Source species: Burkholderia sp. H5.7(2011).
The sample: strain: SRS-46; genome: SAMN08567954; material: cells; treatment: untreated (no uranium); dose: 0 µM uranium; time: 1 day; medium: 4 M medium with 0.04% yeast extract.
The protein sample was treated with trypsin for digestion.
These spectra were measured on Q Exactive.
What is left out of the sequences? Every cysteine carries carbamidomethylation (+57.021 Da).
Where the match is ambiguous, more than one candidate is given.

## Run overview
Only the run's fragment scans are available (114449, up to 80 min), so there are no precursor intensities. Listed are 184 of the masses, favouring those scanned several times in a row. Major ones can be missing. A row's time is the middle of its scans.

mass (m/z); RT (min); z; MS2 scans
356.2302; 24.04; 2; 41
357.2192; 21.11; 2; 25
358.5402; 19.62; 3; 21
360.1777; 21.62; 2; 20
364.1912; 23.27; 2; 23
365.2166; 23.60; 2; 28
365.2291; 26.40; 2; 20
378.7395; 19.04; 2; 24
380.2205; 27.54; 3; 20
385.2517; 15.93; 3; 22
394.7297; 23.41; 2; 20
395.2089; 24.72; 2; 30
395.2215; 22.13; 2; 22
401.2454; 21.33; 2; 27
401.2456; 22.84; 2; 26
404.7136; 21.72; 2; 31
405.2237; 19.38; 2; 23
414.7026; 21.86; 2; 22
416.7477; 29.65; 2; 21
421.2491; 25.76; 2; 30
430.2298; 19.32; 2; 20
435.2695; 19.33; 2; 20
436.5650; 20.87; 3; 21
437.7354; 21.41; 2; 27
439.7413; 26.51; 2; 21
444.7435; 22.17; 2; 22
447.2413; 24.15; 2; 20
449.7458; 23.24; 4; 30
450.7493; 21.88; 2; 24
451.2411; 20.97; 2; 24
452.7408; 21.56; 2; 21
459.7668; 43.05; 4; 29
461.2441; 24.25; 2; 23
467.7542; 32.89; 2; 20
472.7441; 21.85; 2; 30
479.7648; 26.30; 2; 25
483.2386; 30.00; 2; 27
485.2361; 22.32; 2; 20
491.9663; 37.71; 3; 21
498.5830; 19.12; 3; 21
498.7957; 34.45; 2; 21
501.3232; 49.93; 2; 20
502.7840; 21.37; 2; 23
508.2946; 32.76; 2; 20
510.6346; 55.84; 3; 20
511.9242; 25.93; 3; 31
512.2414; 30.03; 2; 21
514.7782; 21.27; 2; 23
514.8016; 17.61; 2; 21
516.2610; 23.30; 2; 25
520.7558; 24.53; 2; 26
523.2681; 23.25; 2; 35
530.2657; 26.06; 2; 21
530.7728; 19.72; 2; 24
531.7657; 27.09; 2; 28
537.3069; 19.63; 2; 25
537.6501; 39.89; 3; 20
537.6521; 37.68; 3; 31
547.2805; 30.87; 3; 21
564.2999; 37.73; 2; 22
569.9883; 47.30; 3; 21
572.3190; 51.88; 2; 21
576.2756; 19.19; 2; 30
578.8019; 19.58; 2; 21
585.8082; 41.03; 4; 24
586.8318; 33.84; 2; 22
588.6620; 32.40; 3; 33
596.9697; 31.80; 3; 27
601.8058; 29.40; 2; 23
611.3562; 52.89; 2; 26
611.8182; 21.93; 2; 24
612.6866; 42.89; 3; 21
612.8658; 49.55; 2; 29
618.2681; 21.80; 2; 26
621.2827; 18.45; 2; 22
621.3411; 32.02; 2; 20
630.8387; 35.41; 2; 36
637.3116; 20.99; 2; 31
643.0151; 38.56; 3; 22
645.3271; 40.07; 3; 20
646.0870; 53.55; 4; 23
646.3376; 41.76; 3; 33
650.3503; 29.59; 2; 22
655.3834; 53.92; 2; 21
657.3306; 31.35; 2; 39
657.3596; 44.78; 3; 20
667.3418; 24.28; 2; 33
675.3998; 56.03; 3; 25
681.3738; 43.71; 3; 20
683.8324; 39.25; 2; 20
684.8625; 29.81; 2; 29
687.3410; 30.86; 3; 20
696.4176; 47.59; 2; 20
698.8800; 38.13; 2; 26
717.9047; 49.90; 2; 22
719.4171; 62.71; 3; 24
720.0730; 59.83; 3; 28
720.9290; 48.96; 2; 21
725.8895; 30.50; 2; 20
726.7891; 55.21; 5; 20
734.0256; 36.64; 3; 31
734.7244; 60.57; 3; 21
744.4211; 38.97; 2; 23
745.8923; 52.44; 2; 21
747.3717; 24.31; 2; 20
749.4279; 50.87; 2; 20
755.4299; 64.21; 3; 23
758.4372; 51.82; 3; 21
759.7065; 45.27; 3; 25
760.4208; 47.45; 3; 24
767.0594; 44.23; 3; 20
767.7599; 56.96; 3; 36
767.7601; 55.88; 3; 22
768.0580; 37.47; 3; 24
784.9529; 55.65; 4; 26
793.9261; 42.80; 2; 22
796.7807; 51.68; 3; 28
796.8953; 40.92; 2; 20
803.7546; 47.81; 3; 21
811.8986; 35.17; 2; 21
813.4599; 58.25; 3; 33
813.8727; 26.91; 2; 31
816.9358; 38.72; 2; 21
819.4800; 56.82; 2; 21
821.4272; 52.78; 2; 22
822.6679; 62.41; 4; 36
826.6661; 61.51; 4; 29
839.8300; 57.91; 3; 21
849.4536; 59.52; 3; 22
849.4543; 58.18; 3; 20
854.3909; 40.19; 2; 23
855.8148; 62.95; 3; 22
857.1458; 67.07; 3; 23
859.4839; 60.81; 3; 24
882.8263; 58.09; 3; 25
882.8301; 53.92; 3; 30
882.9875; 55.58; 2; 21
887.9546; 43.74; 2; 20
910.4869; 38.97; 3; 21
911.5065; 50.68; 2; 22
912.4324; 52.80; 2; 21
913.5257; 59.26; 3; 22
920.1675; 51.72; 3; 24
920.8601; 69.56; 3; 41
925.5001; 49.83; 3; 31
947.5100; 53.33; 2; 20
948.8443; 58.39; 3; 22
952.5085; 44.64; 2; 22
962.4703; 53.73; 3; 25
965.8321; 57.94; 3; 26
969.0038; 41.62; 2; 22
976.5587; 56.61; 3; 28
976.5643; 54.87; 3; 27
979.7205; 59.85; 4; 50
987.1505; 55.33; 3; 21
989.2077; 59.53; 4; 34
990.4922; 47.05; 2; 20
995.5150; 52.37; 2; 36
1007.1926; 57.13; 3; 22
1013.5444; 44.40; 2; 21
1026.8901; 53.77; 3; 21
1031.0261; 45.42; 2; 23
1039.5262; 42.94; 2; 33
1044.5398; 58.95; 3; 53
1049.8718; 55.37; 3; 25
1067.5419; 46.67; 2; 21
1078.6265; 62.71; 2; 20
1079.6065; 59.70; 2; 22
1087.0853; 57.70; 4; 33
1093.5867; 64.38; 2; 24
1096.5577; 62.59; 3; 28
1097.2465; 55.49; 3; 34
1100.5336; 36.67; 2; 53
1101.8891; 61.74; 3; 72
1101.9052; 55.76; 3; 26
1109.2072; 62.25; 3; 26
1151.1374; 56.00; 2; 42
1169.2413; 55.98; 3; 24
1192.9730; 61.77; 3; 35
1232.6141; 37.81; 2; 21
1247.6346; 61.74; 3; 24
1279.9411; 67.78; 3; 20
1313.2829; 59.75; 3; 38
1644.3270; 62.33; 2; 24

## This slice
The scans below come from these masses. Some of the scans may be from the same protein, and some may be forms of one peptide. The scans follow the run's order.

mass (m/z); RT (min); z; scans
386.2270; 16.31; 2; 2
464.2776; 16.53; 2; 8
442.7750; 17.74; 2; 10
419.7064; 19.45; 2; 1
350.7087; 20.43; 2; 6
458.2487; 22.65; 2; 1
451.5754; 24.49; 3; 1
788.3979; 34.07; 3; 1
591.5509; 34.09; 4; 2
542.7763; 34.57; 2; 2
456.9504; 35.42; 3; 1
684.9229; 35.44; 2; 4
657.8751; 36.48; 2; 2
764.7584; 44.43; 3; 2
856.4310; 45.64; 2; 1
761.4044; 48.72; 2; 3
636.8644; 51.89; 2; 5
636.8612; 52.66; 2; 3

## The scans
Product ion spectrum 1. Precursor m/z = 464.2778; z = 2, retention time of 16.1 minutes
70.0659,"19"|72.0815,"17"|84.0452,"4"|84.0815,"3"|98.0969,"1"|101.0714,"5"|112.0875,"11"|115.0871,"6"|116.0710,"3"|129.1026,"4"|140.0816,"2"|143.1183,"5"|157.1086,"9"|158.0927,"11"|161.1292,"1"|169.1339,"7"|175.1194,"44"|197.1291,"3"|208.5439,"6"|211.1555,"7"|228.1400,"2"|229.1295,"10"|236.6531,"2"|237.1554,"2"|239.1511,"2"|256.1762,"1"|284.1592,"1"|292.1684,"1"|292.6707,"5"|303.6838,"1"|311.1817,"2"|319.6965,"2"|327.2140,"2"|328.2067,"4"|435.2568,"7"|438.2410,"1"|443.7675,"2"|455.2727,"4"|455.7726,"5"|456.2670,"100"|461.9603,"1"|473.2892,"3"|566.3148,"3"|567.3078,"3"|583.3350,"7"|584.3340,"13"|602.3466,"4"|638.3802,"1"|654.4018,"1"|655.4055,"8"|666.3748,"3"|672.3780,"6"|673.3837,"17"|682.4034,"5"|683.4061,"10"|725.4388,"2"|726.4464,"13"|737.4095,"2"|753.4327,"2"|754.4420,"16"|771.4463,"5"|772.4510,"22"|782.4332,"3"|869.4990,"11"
Proposed peptide: RVAQQVAR
Probability correct: 99%
Fragment ions: 175.1194 [y1], 72.0815 [imm(V)], 158.0927 [y1-NH3], 112.0875 [imm(R-NH3)], 229.1295 [y2-NH3], 157.1086 [y1-H2O], 583.3350 [b5], 672.3780 [y6], 682.4034 [b6], 771.4463 [y7], 101.0714 [imm(Q)], 455.2727 [b4], 84.0452 [imm(Q-NH3)], 473.2892 [y4], 228.1400 [b4++], 753.4327 [b7], 725.4388 [a7], 327.2140 [b3], 239.1511 [b2-NH3], 256.1762 [b2], 292.1684 [b5++], 438.2410 [b4-NH3], 654.4018 [a6]

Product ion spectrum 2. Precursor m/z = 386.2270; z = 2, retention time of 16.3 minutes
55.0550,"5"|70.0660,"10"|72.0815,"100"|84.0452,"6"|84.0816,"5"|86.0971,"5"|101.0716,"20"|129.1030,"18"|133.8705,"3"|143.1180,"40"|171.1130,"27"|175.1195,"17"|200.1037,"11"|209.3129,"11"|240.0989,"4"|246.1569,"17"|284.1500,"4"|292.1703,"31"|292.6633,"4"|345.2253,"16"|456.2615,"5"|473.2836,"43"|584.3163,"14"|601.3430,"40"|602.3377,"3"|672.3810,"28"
Compared with scan 1, the neutral mass is about 156.10 Da lighter. Shared peaks include that scan's y1, y4 and y6. Shifted by that mass: scan 1's b3 to 171.1130 (b2 here).
Proposed peptide: VAQQVAR
Probability correct: 99%
Fragment ions: 72.0815 [imm(V)], 473.2836 [y4], 601.3430 [y5], 143.1180 [a2], 672.3810 [y6], 171.1130 [b2], 101.0716 [imm(Q)], 175.1195 [y1], 246.1569 [y2], 345.2253 [y3], 584.3163 [y5-NH3], 200.1037 [internal AQ], 84.0452 [imm(Q-NH3)], 456.2615 [y4-NH3], 292.6633 [y5-NH3++]

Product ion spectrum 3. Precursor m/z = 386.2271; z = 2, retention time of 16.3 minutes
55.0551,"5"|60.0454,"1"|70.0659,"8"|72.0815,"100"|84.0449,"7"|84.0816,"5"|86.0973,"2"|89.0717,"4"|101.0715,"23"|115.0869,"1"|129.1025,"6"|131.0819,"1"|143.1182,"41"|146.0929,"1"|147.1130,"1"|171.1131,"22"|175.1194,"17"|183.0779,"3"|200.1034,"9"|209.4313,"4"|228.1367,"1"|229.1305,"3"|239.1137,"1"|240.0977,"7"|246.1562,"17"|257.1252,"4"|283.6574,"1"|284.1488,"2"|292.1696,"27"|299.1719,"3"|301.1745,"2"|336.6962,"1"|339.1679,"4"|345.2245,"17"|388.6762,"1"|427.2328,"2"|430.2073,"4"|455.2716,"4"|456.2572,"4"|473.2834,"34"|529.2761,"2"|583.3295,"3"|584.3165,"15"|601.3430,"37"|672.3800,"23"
Same precursor as scan 2 and at about the same time. The peaks in common include scan 2's b2, y1, y2, y3, y4, y5 and y6.
Proposed peptide: VAQQVAR
Probability correct: 99%
Fragment ions: 72.0815 [imm(V)], 143.1182 [a2], 601.3430 [y5], 473.2834 [y4], 101.0715 [imm(Q)], 672.3800 [y6], 171.1131 [b2], 175.1194 [y1], 246.1562 [y2], 345.2245 [y3], 584.3165 [y5-NH3], 200.1034 [internal AQ], 84.0449 [imm(Q-NH3)], 456.2572 [y4-NH3], 257.1252 [internal QQ], 455.2716 [y4-H2O], 299.1719 [b3], 229.1305 [y2-NH3], 301.1745 [y5++], 427.2328 [b4], 228.1367 [internal QV], 336.6962 [y6++]

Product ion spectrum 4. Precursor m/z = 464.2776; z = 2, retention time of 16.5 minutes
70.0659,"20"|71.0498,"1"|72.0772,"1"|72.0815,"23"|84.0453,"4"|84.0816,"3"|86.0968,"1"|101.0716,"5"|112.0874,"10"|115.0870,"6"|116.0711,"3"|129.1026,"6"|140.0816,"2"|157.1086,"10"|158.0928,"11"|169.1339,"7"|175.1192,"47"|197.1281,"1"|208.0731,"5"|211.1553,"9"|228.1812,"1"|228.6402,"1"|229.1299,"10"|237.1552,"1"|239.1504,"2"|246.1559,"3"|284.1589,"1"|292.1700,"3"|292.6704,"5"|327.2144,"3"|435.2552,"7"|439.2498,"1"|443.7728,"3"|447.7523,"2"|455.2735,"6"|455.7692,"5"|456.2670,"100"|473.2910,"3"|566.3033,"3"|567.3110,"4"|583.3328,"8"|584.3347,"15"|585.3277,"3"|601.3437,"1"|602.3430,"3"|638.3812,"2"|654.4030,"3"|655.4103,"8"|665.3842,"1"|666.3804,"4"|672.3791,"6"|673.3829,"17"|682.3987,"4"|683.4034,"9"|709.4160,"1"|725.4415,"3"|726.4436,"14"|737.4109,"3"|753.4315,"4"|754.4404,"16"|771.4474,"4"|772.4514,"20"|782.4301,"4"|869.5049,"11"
The same precursor as scan 1 and at about the same time. Recurring here: scan 1's b4, b5, b5++, b6, b7, y1, y6 and y7.
Proposed peptide: RVAQQVAR
Probability correct: 99%
Fragment ions: 175.1192 [y1], 72.0815 [imm(V)], 158.0928 [y1-NH3], 112.0874 [imm(R-NH3)], 229.1299 [y2-NH3], 157.1086 [y1-H2O], 583.3328 [b5], 672.3791 [y6], 455.2735 [b4], 101.0716 [imm(Q)], 455.7692 [parent-NH3++], 682.3987 [b6], 771.4474 [y7], 84.0453 [imm(Q-NH3)], 753.4315 [b7], 654.4030 [a6], 292.1700 [b5++], 725.4415 [a7], 246.1559 [y2], 566.3033 [b5-NH3], 327.2144 [b3], 239.1504 [b2-NH3], 228.1812 [a2], 601.3437 [y5]

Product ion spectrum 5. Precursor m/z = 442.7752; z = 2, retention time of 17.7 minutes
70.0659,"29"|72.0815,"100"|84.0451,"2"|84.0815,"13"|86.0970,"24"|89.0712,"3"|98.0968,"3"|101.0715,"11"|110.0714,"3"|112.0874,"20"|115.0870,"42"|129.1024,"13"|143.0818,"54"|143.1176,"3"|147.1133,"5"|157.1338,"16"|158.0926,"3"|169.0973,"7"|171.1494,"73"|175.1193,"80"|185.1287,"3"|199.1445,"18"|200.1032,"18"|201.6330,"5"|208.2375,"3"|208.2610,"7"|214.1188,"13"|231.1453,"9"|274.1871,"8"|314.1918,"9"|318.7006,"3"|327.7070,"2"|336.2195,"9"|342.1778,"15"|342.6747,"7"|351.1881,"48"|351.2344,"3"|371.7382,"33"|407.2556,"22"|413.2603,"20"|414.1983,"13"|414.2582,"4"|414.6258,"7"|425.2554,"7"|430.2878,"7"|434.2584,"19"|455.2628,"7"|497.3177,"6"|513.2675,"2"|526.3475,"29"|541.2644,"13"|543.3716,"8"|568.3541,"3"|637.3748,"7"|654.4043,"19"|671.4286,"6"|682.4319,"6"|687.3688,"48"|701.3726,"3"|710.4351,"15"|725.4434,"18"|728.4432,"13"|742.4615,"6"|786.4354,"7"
Proposed peptide: AAAQIVRR
Probability correct: 99%
Fragment ions: 72.0815 [imm(V)], 175.1193 [y1], 143.0818 [b2], 115.0870 [a2], 371.7382 [y6++], 526.3475 [y4-NH3], 86.0970 [imm(L/I)], 407.2556 [y7++], 112.0874 [imm(R-NH3)], 413.2603 [y3-NH3], 434.2584 [parent-NH3++], 654.4043 [y5-NH3], 725.4434 [y6-NH3], 200.1032 [internal AQ], 710.4351 [b7], 342.1778 [b4], 214.1188 [b3], 101.0715 [imm(Q)], 314.1918 [y2-NH3], 336.2195 [y5++], 543.3716 [y4], 430.2878 [y3], 455.2628 [b5], 671.4286 [y5], 682.4319 [a7], 497.3177 [internal QIVR], 742.4615 [y6], 158.0926 [y1-NH3], 327.7070 [y5-NH3++], 84.0451 [imm(Q-NH3)]

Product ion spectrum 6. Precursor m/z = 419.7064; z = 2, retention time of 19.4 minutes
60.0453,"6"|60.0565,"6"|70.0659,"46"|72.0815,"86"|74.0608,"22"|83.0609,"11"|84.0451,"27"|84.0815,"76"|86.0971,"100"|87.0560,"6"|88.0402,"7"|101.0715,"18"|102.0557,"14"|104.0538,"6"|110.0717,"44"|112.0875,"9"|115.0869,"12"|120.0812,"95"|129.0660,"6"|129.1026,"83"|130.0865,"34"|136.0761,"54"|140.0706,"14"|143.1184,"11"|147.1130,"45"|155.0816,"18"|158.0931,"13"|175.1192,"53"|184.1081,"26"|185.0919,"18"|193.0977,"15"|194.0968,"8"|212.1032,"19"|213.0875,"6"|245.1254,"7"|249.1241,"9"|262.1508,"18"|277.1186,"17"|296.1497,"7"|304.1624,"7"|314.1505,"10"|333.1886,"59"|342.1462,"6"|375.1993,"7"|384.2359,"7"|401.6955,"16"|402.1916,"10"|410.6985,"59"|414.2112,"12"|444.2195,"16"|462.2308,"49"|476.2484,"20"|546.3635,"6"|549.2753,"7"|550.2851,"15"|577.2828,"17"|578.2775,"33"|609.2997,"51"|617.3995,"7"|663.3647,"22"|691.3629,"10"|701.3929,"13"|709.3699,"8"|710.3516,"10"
Proposed peptide: QTFEASR
Probability correct: 98%
Fragment ions: 120.0812 [imm(F)], 333.1886 [y3], 410.6985 [parent-H2O++], 175.1192 [y1], 609.2997 [y5], 462.2308 [y4], 84.0451 [imm(E-H2O)], 74.0608 [imm(T)], 212.1032 [b2-H2O], 101.0715 [a1], 262.1508 [y2], 444.2195 [y4-H2O], 102.0557 [imm(E)], 158.0931 [y1-NH3], 710.3516 [y6], 112.0875 [imm(R-NH3)], 245.1254 [y2-NH3], 296.1497 [y5-H2O++], 213.0875 [b2-NH3], 60.0453 [imm(S)]

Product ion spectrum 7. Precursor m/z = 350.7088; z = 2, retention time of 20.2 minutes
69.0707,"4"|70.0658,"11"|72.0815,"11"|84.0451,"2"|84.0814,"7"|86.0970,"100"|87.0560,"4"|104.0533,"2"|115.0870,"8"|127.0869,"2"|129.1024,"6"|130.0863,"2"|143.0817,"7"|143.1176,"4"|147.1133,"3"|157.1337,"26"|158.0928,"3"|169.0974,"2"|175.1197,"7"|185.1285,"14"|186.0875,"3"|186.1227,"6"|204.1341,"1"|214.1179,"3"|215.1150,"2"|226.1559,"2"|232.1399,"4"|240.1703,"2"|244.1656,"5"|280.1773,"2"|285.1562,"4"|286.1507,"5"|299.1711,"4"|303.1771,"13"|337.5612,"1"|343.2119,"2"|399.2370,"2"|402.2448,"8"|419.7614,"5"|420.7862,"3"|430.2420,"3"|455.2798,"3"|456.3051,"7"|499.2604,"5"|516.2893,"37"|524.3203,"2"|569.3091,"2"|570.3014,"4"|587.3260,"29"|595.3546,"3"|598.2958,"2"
Proposed peptide: IANVAGR
Probability correct: 95%
Fragment ions: 86.0970 [imm(L/I)], 516.2893 [y5], 587.3260 [y6], 157.1337 [a2], 185.1285 [b2], 303.1771 [y3], 72.0815 [imm(V)], 402.2448 [y4], 175.1197 [y1], 186.1227 [internal NV-CO], 499.2604 [y5-NH3], 286.1507 [y3-NH3], 232.1399 [y2], 87.0560 [imm(N)], 570.3014 [y6-NH3], 299.1711 [b3], 285.1562 [internal ANV], 186.0875 [internal AN], 214.1179 [internal NV], 158.0928 [y1-NH3], 215.1150 [y2-NH3]

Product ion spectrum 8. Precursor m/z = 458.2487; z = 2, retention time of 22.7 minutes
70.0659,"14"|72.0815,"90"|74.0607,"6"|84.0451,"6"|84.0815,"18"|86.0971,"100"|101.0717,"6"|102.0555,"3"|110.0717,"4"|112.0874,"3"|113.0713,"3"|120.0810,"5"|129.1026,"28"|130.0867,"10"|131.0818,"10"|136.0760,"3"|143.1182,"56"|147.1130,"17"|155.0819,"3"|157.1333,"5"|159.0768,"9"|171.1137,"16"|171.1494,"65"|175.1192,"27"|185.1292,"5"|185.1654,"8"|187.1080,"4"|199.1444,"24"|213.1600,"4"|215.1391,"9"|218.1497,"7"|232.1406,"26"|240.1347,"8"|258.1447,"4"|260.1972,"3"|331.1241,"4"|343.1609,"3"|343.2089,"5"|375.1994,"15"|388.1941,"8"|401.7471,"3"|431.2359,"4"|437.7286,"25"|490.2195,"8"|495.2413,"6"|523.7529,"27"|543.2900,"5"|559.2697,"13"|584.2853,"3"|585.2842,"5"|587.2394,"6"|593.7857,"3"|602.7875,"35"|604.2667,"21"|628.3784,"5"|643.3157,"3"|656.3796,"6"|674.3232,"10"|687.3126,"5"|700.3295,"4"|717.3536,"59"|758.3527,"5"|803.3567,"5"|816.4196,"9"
Proposed peptide: VVLNDAER
Probability correct: 99%
Fragment ions: 86.0971 [imm(L/I)], 72.0815 [imm(V)], 171.1494 [a2], 717.3536 [y6], 175.1192 [y1], 199.1444 [b2], 604.2667 [y5], 375.1994 [y3], 816.4196 [y7], 185.1654 [internal VL-CO], 587.2394 [y5-NH3], 84.0451 [imm(E-H2O)], 700.3295 [y6-NH3], 213.1600 [internal VL], 112.0874 [imm(R-NH3)], 343.1609 [internal LND], 102.0555 [imm(E)]

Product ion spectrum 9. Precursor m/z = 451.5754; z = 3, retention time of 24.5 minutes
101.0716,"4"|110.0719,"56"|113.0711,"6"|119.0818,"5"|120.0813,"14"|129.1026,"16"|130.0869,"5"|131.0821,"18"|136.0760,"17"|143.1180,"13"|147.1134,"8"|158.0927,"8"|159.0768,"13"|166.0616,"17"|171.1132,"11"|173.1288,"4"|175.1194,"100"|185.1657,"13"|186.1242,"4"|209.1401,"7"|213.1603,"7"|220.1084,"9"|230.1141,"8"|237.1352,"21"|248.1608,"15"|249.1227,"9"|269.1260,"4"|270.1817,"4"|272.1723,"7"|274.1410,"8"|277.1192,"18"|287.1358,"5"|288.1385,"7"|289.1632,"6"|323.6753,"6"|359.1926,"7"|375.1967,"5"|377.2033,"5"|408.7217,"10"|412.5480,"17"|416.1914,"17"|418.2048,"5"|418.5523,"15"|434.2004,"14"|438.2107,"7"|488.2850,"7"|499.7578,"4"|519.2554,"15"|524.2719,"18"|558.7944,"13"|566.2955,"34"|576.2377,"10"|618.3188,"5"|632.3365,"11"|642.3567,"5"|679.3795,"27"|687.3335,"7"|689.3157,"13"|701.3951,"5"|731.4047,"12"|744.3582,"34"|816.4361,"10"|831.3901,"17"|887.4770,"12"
Proposed peptide: VHTQAHIDYIR
Probability correct: 99%
Fragment ions: 175.1194 [y1], 110.0719 [imm(H)], 566.2955 [y4], 679.3795 [y5], 237.1352 [b2], 136.0760 [imm(Y)], 418.5523 [y10+++], 558.7944 [y9++], 887.4770 [y7], 816.4361 [y6], 408.7217 [y6++], 158.0927 [y1-NH3], 438.2107 [internal HTQA], 209.1401 [a2], 618.3188 [y10-H2O++], 499.7578 [y8-NH3++], 101.0716 [imm(Q)]
Looks chimeric with: ASGYFETK (2+), giving 147.1134 [y1], 159.0768 [b2], 248.1608 [y2], 377.2033 [y3], 524.2719 [y4], 687.3335 [y5], 744.3582 [y6], 831.3901 [y7]

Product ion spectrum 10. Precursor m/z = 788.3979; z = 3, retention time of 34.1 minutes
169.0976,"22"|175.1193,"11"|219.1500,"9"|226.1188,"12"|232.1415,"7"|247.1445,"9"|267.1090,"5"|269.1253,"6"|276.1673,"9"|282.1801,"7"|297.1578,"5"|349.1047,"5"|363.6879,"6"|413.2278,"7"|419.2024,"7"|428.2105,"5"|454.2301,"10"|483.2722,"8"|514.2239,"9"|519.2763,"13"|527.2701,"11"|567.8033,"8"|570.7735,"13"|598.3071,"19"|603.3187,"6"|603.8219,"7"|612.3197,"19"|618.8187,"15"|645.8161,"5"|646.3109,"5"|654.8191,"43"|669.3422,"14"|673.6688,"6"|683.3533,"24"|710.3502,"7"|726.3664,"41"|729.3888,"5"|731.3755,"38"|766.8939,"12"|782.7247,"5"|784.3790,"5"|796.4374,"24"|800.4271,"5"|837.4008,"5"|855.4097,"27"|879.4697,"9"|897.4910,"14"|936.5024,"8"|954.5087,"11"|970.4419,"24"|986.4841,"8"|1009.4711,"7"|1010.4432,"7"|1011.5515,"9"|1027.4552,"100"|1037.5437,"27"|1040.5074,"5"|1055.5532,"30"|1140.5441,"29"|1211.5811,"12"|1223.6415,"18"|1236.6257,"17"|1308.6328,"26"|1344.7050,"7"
Proposed peptide: FVVHEALTGTPALGDEGAANHTR
Probability correct: 99%
Fragment ions: 1027.4552 [y10], 654.8191 [y13++], 726.3664 [y7], 1055.5532 [b10], 1140.5441 [y11], 1037.5437 [b10-H2O], 855.4097 [y8], 1308.6328 [y13], 683.3533 [b6], 970.4419 [y9], 796.4374 [b7], 169.0976 [internal PA], 612.3197 [b5], 598.3071 [y5], 1223.6415 [b12], 669.3422 [y6], 897.4910 [b8], 519.2763 [b10-H2O++], 570.7735 [y11++], 1211.5811 [y12], 954.5087 [b9], 175.1193 [y1], 527.2701 [y4], 454.2301 [internal PALGD], 219.1500 [a2], 276.1673 [y2], 247.1445 [b2], 879.4697 [b8-H2O], 567.8033 [b11-H2O++], 483.2722 [b4], 936.5024 [b9-H2O], 282.1801 [internal PAL], 413.2278 [y3], 419.2024 [y8-H2O++], 603.8219 [b12-H2O++ M+1], 603.3187 [b12-H2O++], 363.6879 [y7++], 784.3790 [y16++], 837.4008 [y8-H2O], 428.2105 [y8++], 267.1090 [internal HE], 782.7247 [parent-NH3+++], 646.3109 [y13-NH3++], 645.8161 [y13-H2O++]

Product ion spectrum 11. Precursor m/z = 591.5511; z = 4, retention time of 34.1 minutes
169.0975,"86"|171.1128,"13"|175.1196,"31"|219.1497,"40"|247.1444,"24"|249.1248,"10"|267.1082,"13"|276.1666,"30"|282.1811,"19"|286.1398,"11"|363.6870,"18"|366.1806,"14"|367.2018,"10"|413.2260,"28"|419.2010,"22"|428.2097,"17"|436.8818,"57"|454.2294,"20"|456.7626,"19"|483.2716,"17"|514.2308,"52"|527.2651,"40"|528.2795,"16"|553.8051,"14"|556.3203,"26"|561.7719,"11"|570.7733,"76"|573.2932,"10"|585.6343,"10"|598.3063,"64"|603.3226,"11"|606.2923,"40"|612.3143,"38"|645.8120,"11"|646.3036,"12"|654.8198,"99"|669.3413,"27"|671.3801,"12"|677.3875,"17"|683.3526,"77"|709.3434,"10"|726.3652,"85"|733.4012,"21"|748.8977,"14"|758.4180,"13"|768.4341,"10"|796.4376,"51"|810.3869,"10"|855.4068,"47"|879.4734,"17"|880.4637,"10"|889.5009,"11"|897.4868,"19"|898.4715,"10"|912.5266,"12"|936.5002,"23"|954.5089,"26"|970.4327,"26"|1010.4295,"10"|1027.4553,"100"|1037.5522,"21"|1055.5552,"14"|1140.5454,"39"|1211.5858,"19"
Same neutral mass as scan 10, in a different charge state and at about the same time. Shared peaks include that scan's y8, y8++, y9, y10, y11, y11++, y12 and y13++.
Proposed peptide: FVVHEALTGTPALGDEGAANHTR
Probability correct: 99%
Fragment ions: 1027.4553 [y10], 654.8198 [y13++], 169.0975 [internal PA], 726.3652 [y7], 683.3526 [b6], 570.7733 [y11++], 598.3063 [y5], 436.8818 [y13+++], 514.2308 [y10++], 796.4376 [b7], 855.4068 [y8], 606.2923 [y12++], 527.2651 [y4], 219.1497 [a2], 1140.5454 [y11], 612.3143 [b5], 175.1196 [y1], 276.1666 [y2], 413.2260 [y3], 669.3413 [y6], 970.4327 [y9], 954.5089 [b9], 247.1444 [b2], 936.5002 [b9-H2O], 419.2010 [y8-H2O++], 1037.5522 [b10-H2O], 454.2294 [internal PALGD], 897.4868 [b8], 282.1811 [internal PAL], 1211.5858 [y12], 363.6870 [y7++], 428.2097 [y8++], 879.4734 [b8-H2O], 483.2716 [b4], 528.2795 [b10++], 1055.5552 [b10], 366.1806 [internal VHE], 171.1128 [internal LG], 267.1082 [internal HE], 646.3036 [y13-NH3++], 603.3226 [b12-H2O++], 561.7719 [y11-H2O++], 286.1398 [internal LGD], 645.8120 [y13-H2O++], 709.3434 [y7-NH3], 1010.4295 [y10-NH3]

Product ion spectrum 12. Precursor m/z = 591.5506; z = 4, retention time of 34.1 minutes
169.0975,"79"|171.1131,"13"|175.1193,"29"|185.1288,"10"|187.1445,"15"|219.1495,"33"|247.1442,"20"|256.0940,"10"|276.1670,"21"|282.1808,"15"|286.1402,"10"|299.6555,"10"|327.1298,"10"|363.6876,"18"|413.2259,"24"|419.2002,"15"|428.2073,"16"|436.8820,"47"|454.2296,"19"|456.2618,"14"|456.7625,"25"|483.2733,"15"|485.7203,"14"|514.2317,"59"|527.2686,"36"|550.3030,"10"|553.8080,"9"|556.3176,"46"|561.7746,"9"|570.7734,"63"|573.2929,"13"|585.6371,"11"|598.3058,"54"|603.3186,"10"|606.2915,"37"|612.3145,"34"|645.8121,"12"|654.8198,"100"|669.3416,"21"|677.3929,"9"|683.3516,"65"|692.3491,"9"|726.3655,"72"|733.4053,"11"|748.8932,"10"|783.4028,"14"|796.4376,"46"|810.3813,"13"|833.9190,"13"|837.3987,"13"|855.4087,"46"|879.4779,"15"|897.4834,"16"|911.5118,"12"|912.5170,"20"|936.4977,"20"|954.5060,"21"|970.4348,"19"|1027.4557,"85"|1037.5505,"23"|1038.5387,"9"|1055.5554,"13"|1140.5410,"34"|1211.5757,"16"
The same neutral mass as scan 10, at another charge and at about the same time. Recurring here: that scan's y8, y8++, y9, y10, y11, y11++, y12 and y13++.
Proposed peptide: FVVHEALTGTPALGDEGAANHTR
Probability correct: 99%
Fragment ions: 654.8198 [y13++], 1027.4557 [y10], 169.0975 [internal PA], 726.3655 [y7], 683.3516 [b6], 570.7734 [y11++], 514.2317 [y10++], 598.3058 [y5], 436.8820 [y13+++], 796.4376 [b7], 855.4087 [y8], 606.2915 [y12++], 527.2686 [y4], 1140.5410 [y11], 612.3145 [b5], 219.1495 [a2], 175.1193 [y1], 413.2259 [y3], 1037.5505 [b10-H2O], 954.5060 [b9], 669.3416 [y6], 276.1670 [y2], 936.4977 [b9-H2O], 247.1442 [b2], 454.2296 [internal PALGD], 970.4348 [y9], 363.6876 [y7++], 428.2073 [y8++], 1211.5757 [y12], 897.4834 [b8], 483.2733 [b4], 419.2002 [y8-H2O++], 879.4779 [b8-H2O], 282.1808 [internal PAL], 485.7203 [y9++], 1055.5554 [b10], 171.1131 [internal LG], 837.3987 [y8-H2O], 645.8121 [y13-H2O++], 185.1288 [internal AL], 299.6555 [y5++], 603.3186 [b12-H2O++], 286.1402 [internal LGD]

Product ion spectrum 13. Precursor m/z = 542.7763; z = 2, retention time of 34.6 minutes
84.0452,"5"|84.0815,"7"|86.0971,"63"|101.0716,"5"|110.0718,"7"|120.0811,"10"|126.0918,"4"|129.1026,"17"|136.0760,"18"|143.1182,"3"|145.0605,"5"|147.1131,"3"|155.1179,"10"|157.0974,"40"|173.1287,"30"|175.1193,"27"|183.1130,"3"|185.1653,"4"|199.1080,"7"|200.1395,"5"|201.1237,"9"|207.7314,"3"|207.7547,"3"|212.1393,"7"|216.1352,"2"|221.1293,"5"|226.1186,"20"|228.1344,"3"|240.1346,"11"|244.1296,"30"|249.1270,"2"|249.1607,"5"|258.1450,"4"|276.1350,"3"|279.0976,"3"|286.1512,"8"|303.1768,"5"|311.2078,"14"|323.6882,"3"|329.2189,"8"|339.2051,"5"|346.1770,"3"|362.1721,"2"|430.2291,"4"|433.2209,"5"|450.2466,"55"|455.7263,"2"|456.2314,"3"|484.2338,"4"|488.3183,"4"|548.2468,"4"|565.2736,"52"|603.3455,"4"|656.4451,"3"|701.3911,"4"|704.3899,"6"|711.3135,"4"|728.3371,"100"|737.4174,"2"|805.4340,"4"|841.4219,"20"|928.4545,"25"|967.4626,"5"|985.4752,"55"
Proposed peptide: VGSLYDFQR
Probability correct: 99%
Fragment ions: 728.3371 [y5], 86.0971 [imm(L/I)], 985.4752 [y8], 450.2466 [y3], 565.2736 [y4], 157.0974 [b2], 173.1287 [internal SL-CO], 244.1296 [b3], 175.1193 [y1], 928.4545 [y7], 226.1186 [b3-H2O], 841.4219 [y6], 136.0760 [imm(Y)], 129.1026 [a2], 240.1346 [internal GSL-H2O], 120.0811 [imm(F)], 201.1237 [internal SL], 286.1512 [y2-NH3], 967.4626 [y8-H2O], 84.0452 [imm(Q-NH3)], 145.0605 [internal GS], 101.0716 [imm(Q)], 339.2051 [b4-H2O], 433.2209 [y3-NH3], 303.1768 [y2], 484.2338 [y8-H2O++], 258.1450 [internal GSL], 548.2468 [y4-NH3], 711.3135 [y5-NH3], 183.1130 [internal SL-H2O], 279.0976 [internal YD], 276.1350 [internal FQ], 456.2314 [y7-H2O++ M+1], 455.7263 [y7-H2O++], 216.1352 [a3]

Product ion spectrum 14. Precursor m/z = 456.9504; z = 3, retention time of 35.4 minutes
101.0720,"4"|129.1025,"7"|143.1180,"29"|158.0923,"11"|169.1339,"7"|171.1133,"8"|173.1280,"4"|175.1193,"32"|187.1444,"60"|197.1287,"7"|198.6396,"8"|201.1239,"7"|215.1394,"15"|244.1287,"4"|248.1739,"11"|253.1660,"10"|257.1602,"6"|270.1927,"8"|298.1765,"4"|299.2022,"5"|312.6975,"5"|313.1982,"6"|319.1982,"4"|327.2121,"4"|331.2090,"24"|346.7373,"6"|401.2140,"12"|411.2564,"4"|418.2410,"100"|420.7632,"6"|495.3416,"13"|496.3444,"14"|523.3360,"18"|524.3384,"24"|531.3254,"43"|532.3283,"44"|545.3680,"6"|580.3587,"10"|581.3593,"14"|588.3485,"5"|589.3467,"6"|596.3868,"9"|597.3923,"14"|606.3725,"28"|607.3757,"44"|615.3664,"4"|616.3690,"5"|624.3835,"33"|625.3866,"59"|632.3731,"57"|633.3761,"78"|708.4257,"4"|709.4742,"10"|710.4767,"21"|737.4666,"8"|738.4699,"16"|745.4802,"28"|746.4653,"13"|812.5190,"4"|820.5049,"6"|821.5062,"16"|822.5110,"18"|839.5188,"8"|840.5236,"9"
Proposed peptide: unknown

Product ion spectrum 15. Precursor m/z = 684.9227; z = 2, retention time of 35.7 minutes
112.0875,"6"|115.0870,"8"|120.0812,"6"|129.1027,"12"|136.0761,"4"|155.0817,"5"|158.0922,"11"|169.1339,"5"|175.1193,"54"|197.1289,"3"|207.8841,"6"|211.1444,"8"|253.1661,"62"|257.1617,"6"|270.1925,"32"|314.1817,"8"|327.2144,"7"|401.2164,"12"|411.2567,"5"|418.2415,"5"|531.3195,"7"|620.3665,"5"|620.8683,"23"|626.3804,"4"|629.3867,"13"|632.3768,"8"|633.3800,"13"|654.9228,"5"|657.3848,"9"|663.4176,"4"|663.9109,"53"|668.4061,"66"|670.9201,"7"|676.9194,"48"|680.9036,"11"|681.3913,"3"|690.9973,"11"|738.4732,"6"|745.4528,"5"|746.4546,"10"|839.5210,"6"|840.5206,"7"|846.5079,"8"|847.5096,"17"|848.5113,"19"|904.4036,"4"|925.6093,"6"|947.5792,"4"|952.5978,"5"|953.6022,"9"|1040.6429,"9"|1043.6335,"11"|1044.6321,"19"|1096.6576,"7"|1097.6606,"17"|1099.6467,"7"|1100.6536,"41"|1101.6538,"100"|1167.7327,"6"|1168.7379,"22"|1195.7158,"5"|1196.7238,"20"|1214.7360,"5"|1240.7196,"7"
Proposed peptide: unidentified

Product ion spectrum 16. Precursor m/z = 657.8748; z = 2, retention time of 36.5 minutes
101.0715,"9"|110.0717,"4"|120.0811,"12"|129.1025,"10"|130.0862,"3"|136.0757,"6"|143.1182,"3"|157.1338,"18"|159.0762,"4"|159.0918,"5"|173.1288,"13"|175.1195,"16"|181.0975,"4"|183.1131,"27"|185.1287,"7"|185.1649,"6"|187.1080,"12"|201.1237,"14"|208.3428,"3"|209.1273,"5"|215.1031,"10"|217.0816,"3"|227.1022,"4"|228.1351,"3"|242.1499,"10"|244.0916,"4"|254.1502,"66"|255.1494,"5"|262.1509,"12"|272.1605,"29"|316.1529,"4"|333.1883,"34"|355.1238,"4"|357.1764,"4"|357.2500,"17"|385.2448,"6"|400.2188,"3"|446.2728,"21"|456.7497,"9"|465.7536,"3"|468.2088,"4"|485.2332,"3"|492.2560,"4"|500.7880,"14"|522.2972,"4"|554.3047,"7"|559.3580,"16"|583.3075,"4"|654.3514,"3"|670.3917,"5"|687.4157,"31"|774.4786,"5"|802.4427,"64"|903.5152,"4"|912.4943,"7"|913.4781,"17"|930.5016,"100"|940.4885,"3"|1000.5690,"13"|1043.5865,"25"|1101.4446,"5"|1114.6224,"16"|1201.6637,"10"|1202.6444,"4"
Proposed peptide: LSAIQDQLIASR
Probability correct: 99%
Fragment ions: 930.5016 [y8], 254.1502 [b3-H2O], 802.4427 [y7], 333.1883 [y3], 687.4157 [y6], 272.1605 [b3], 183.1131 [b2-H2O], 1043.5865 [y9], 446.2728 [y4], 157.1338 [internal AI-CO], 357.2500 [a4], 913.4781 [y8-NH3], 1114.6224 [y10], 559.3580 [y5], 175.1195 [y1], 201.1237 [b2], 173.1288 [a2], 262.1509 [y2], 1201.6637 [y11], 242.1499 [internal IQ], 456.7497 [y8-H2O++], 101.0715 [imm(Q)], 912.4943 [y8-H2O], 185.1287 [internal AI], 385.2448 [b4], 670.3917 [y6-NH3], 522.2972 [y9++], 244.0916 [internal QD], 357.1764 [internal IQD], 159.0762 [internal SA], 400.2188 [internal SAIQ], 465.7536 [y8++], 485.2332 [internal IQDQ]

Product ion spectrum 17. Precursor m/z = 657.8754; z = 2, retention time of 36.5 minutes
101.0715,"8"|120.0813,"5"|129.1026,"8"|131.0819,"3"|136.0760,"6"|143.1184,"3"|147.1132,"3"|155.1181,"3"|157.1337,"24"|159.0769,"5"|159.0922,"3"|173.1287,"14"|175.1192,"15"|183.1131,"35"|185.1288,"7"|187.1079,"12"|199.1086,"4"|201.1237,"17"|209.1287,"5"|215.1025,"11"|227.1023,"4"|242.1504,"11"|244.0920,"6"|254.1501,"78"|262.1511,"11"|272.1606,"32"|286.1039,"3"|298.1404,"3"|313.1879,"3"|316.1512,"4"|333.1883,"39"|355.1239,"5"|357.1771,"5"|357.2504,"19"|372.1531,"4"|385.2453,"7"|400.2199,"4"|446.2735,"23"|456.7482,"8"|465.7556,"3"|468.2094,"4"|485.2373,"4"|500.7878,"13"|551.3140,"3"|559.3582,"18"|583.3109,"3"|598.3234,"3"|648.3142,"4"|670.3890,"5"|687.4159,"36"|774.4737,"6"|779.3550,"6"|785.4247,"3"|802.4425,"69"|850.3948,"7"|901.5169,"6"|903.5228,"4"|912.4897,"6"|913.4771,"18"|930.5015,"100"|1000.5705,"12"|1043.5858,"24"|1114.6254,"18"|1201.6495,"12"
Same precursor as scan 16 and at about the same time. The peaks in common include scan 16's y5, y6, y7, y8, y8++, y9, y10 and y11.
Proposed peptide: LSAIQDQLIASR
Probability correct: 99%
Fragment ions: 930.5015 [y8], 254.1501 [b3-H2O], 802.4425 [y7], 333.1883 [y3], 687.4159 [y6], 183.1131 [b2-H2O], 272.1606 [b3], 1043.5858 [y9], 157.1337 [internal AI-CO], 446.2735 [y4], 357.2504 [a4], 913.4771 [y8-NH3], 1114.6254 [y10], 559.3582 [y5], 201.1237 [b2], 175.1192 [y1], 173.1287 [a2], 1201.6495 [y11], 262.1511 [y2], 242.1504 [internal IQ], 101.0715 [imm(Q)], 456.7482 [y8-H2O++], 185.1288 [internal AI], 385.2453 [b4], 912.4897 [y8-H2O], 244.0920 [internal QD], 357.1771 [internal IQD], 159.0769 [internal SA], 670.3890 [y6-NH3], 372.1531 [internal QDQ], 485.2373 [internal IQDQ], 400.2199 [internal SAIQ], 465.7556 [y8++], 131.0819 [internal SA-CO], 313.1879 [internal AIQ]

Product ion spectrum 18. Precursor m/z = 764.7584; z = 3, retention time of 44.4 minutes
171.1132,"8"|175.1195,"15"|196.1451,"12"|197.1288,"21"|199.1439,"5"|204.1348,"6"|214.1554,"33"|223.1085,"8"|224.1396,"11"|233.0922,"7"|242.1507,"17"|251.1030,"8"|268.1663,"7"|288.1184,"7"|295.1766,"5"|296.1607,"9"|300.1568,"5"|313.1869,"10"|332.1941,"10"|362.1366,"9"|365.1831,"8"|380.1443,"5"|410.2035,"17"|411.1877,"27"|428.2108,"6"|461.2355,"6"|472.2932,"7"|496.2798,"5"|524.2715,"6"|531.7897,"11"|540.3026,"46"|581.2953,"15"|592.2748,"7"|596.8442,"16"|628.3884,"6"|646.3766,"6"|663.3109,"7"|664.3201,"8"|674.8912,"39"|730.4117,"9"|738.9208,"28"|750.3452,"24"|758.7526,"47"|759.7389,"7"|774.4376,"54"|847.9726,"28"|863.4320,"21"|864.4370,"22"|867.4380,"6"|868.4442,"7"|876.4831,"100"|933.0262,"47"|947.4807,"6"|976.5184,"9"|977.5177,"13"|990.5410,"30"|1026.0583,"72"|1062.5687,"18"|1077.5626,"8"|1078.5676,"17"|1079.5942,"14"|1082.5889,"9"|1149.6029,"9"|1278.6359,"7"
Proposed peptide: QLADLGFAQGVLPPQERPSLR
Probability correct: 99%
Fragment ions: 876.4831 [y16++], 1026.0583 [y19++], 774.4376 [y14++], 758.7526 [parent-H2O+++], 933.0262 [y17++], 540.3026 [y9++], 674.8912 [y12++], 214.1554 [a2], 990.5410 [y18++], 847.9726 [y15++], 738.9208 [y13++], 411.1877 [b4-NH3], 1062.5687 [y9-NH3], 242.1507 [b2], 410.2035 [b4-H2O], 596.8442 [y10++], 581.2953 [b6-NH3], 175.1195 [y1], 1079.5942 [y9], 531.7897 [y9-NH3++], 224.1396 [b2-H2O], 313.1869 [b3], 1082.5889 [y20++], 730.4117 [y13-NH3++], 296.1607 [b3-NH3], 171.1132 [internal LG], 472.2932 [y4], 428.2108 [b4], 524.2715 [b5-NH3], 646.3766 [y11++], 628.3884 [y5], 300.1568 [internal LAD], 295.1766 [b3-H2O]

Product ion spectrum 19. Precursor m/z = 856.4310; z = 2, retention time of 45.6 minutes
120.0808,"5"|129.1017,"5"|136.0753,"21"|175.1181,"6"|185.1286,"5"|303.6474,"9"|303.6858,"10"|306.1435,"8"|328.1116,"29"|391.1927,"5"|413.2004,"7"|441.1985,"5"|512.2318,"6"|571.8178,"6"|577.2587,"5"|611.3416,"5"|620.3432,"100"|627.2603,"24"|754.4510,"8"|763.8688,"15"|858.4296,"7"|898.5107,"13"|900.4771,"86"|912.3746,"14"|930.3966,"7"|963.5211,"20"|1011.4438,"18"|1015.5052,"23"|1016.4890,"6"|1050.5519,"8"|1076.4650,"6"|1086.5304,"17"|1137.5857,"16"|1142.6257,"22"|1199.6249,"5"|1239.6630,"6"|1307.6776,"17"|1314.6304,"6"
Proposed peptide: LAPDDLADPALLDESR selected as M+1
Probability correct: 99%
Fragment ions: 900.4771 [y8], 328.1116 [internal PDD], 627.2603 [internal PDDLAD], 1015.5052 [y9], 1086.5304 [y10], 763.8688 [y14++], 512.2318 [b5], 175.1181 [y1], 1199.6249 [y11], 441.1985 [internal PDDL], 391.1927 [y3], 185.1286 [b2]

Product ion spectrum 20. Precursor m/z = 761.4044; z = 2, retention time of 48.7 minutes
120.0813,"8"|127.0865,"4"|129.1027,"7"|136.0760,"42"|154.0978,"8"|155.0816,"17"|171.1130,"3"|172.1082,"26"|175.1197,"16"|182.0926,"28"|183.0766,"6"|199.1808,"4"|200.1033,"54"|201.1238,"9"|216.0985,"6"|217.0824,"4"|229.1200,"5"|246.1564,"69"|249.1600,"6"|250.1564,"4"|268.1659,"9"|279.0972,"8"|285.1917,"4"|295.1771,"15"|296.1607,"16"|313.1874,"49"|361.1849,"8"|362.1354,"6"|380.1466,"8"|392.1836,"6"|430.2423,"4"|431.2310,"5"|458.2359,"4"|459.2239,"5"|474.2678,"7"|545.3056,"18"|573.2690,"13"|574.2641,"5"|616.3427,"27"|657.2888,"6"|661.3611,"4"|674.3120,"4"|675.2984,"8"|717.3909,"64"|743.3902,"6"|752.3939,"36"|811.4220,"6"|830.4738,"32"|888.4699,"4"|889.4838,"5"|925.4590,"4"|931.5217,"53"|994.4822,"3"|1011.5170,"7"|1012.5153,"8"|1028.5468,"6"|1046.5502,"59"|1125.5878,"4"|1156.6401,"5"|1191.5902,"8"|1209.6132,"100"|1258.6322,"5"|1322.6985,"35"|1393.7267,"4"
Proposed peptide: QAIYDTLTAALDAR
Probability correct: 99%
Fragment ions: 1209.6132 [y11], 246.1564 [y2], 717.3909 [y7], 1046.5502 [y10], 200.1033 [b2], 931.5217 [y9], 313.1874 [b3], 136.0760 [imm(Y)], 752.3939 [parent-H2O++], 1322.6985 [y12], 830.4738 [y8], 182.0926 [b2-H2O], 616.3427 [y6], 172.1082 [a2], 545.3056 [y5], 296.1607 [b3-NH3], 175.1197 [y1], 295.1771 [b3-H2O], 573.2690 [b5-H2O], 201.1238 [internal LD-CO], 279.0972 [internal YD], 380.1466 [internal YDT], 361.1849 [y3], 675.2984 [b6-NH3], 474.2678 [y4], 392.1836 [internal IYD], 183.0766 [b2-NH3], 362.1354 [internal YDT-H2O], 1028.5468 [y10-H2O], 459.2239 [b4-NH3], 1258.6322 [b12-H2O], 229.1200 [internal LD], 674.3120 [b6-H2O], 217.0824 [internal DT], 285.1917 [a3], 1393.7267 [y13], 458.2359 [b4-H2O]

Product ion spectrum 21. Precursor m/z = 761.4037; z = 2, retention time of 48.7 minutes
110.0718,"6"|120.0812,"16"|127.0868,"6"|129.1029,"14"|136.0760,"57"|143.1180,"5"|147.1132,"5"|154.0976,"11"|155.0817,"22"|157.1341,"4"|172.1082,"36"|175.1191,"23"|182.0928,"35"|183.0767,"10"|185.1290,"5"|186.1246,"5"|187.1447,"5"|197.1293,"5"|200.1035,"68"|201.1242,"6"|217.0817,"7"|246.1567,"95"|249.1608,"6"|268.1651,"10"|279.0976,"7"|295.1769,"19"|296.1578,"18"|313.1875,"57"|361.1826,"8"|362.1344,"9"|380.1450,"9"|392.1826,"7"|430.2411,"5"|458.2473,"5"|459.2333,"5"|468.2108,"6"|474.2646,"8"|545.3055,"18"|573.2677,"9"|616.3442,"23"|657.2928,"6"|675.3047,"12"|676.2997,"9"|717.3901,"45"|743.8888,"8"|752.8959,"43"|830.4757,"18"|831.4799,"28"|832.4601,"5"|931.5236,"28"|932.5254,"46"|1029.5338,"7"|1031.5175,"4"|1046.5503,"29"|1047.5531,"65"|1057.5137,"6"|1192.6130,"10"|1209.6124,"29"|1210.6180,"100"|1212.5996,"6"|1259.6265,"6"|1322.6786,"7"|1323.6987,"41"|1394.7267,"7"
Same precursor as scan 20 and at about the same time. Recurring here: that scan's y4, y5, y6, y7, y8, y9, y10 and y11.
Proposed peptide: QAIYDTLTAALDAR
Probability correct: 99%
Fragment ions: 246.1567 [y2], 200.1035 [b2], 136.0760 [imm(Y)], 313.1875 [b3], 717.3901 [y7], 172.1082 [a2], 182.0928 [b2-H2O], 1209.6124 [y11], 1046.5503 [y10], 931.5236 [y9], 616.3442 [y6], 175.1191 [y1], 295.1769 [b3-H2O], 830.4757 [y8], 296.1578 [b3-NH3], 545.3055 [y5], 675.3047 [b6-NH3], 183.0767 [b2-NH3], 573.2677 [b5-H2O], 362.1344 [internal YDT-H2O], 380.1450 [internal YDT], 474.2646 [y4], 361.1826 [y3], 217.0817 [internal DT], 279.0976 [internal YD], 392.1826 [internal IYD], 1259.6265 [b12-NH3], 185.1290 [internal AI], 157.1341 [internal AI-CO]

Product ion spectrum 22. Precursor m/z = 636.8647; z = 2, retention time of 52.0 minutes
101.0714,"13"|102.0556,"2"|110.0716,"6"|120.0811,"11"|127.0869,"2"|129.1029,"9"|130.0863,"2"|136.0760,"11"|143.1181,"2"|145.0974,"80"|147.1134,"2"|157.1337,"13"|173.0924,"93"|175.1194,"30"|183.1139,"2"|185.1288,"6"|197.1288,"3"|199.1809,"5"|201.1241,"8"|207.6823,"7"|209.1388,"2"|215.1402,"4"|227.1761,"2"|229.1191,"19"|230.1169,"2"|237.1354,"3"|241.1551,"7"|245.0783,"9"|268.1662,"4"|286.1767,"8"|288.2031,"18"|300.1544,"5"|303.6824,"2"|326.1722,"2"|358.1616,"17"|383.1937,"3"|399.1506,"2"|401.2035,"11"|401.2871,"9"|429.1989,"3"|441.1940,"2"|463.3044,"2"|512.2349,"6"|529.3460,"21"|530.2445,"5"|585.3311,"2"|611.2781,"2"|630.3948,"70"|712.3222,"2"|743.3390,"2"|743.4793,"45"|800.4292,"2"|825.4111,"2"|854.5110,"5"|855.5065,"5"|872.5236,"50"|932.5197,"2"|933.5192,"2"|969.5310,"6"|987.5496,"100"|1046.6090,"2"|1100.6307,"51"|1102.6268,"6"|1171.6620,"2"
Proposed peptide: TALDELTQILR
Probability correct: 99%
Fragment ions: 987.5496 [y8], 173.0924 [b2], 145.0974 [a2], 630.3948 [y5], 1100.6307 [y9], 872.5236 [y7], 743.4793 [y6], 175.1194 [y1], 529.3460 [y4], 229.1191 [internal LD], 288.2031 [y2], 358.1616 [internal LDE], 157.1337 [internal AL-CO], 101.0714 [imm(Q)], 401.2035 [b4], 401.2871 [y3], 245.0783 [internal DE], 201.1241 [internal LD-CO], 286.1767 [b3], 969.5310 [y8-H2O], 512.2349 [b5-H2O], 185.1288 [internal AL], 199.1809 [internal IL-CO], 300.1544 [internal ALD], 854.5110 [y7-H2O], 530.2445 [b5], 215.1402 [internal LT], 268.1662 [b3-H2O], 197.1288 [internal LT-H2O], 383.1937 [b4-H2O], 429.1989 [internal ALDE], 227.1761 [internal IL], 1171.6620 [y10], 102.0556 [imm(E)]

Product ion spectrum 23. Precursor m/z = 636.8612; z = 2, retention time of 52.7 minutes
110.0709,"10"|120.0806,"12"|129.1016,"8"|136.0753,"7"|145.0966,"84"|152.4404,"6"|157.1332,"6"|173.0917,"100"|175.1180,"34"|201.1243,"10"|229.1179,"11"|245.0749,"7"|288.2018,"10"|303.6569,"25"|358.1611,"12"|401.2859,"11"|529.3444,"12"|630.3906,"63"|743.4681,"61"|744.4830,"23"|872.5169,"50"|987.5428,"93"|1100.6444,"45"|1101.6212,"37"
The same precursor as scan 22. The peaks in common include scan 22's y1, y2, y3, y4, y5, y6, y7 and y8.
Proposed peptide: TALDELTQILR
Probability correct: 99%
Fragment ions: 173.0917 [b2], 987.5428 [y8], 145.0966 [a2], 630.3906 [y5], 743.4681 [y6], 872.5169 [y7], 175.1180 [y1], 529.3444 [y4], 358.1611 [internal LDE], 401.2859 [y3], 229.1179 [internal LD], 201.1243 [internal LD-CO], 288.2018 [y2], 245.0749 [internal DE]

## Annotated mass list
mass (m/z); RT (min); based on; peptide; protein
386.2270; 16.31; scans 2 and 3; VAQQVAR; Uncharacterized protein (A0A1B4PSG0)
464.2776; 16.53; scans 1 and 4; RVAQQVAR; Uncharacterized protein (A0A1B4PSG0)
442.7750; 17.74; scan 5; AAAQIVRR; Uncharacterized protein (A0A1B4PSG0)
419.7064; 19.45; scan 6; QTFEASR; astB
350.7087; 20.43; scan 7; IANVAGR; Uncharacterized protein (A0A1B4PSG0)
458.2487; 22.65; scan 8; VVLNDAER; astB
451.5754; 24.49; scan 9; VHTQAHIDYIR; Histone deacetylase domain protein (A0AA88Z4K7)
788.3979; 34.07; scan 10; FVVHEALTGTPALGDEGAANHTR; astB
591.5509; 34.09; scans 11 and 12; FVVHEALTGTPALGDEGAANHTR; astB
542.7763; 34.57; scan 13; VGSLYDFQR; astB
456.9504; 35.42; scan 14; unlabelled; -
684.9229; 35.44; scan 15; unlabelled; -
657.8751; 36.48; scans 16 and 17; LSAIQDQLIASR; Histone deacetylase domain protein (A0AA88Z4K7)
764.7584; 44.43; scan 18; QLADLGFAQGVLPPQERPSLR; astB
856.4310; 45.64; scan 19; LAPDDLADPALLDESR selected as M+1; astB
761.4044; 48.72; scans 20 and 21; QAIYDTLTAALDAR; a variant or close relative of astB
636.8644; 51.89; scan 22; TALDELTQILR; astB
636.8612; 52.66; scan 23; TALDELTQILR; astB

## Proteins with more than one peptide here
- Scans 1, 2, 3, 4, 5 and 7: 4 peptides of Uncharacterized protein (WT26_13330, A0A1B4PSG0, Burkholderia cepacia). These scans cover residues 155-161 and 258-272 of its 350 residues.
- Scans 6, 8, 10, 11, 12, 13, 18, 19, 20, 21, 22 and 23: 8 peptides of N-succinylarginine dihydrolase (astB, A0AB73G461, Burkholderia ubonensis) or of its close relatives.
- Scans 9, 16 and 17: 2 peptides of Histone deacetylase domain protein (DM43_2877, A0AA88Z4K7, Burkholderia cepacia). These scans cover residues 27-38 and 59-69 of its 307 residues.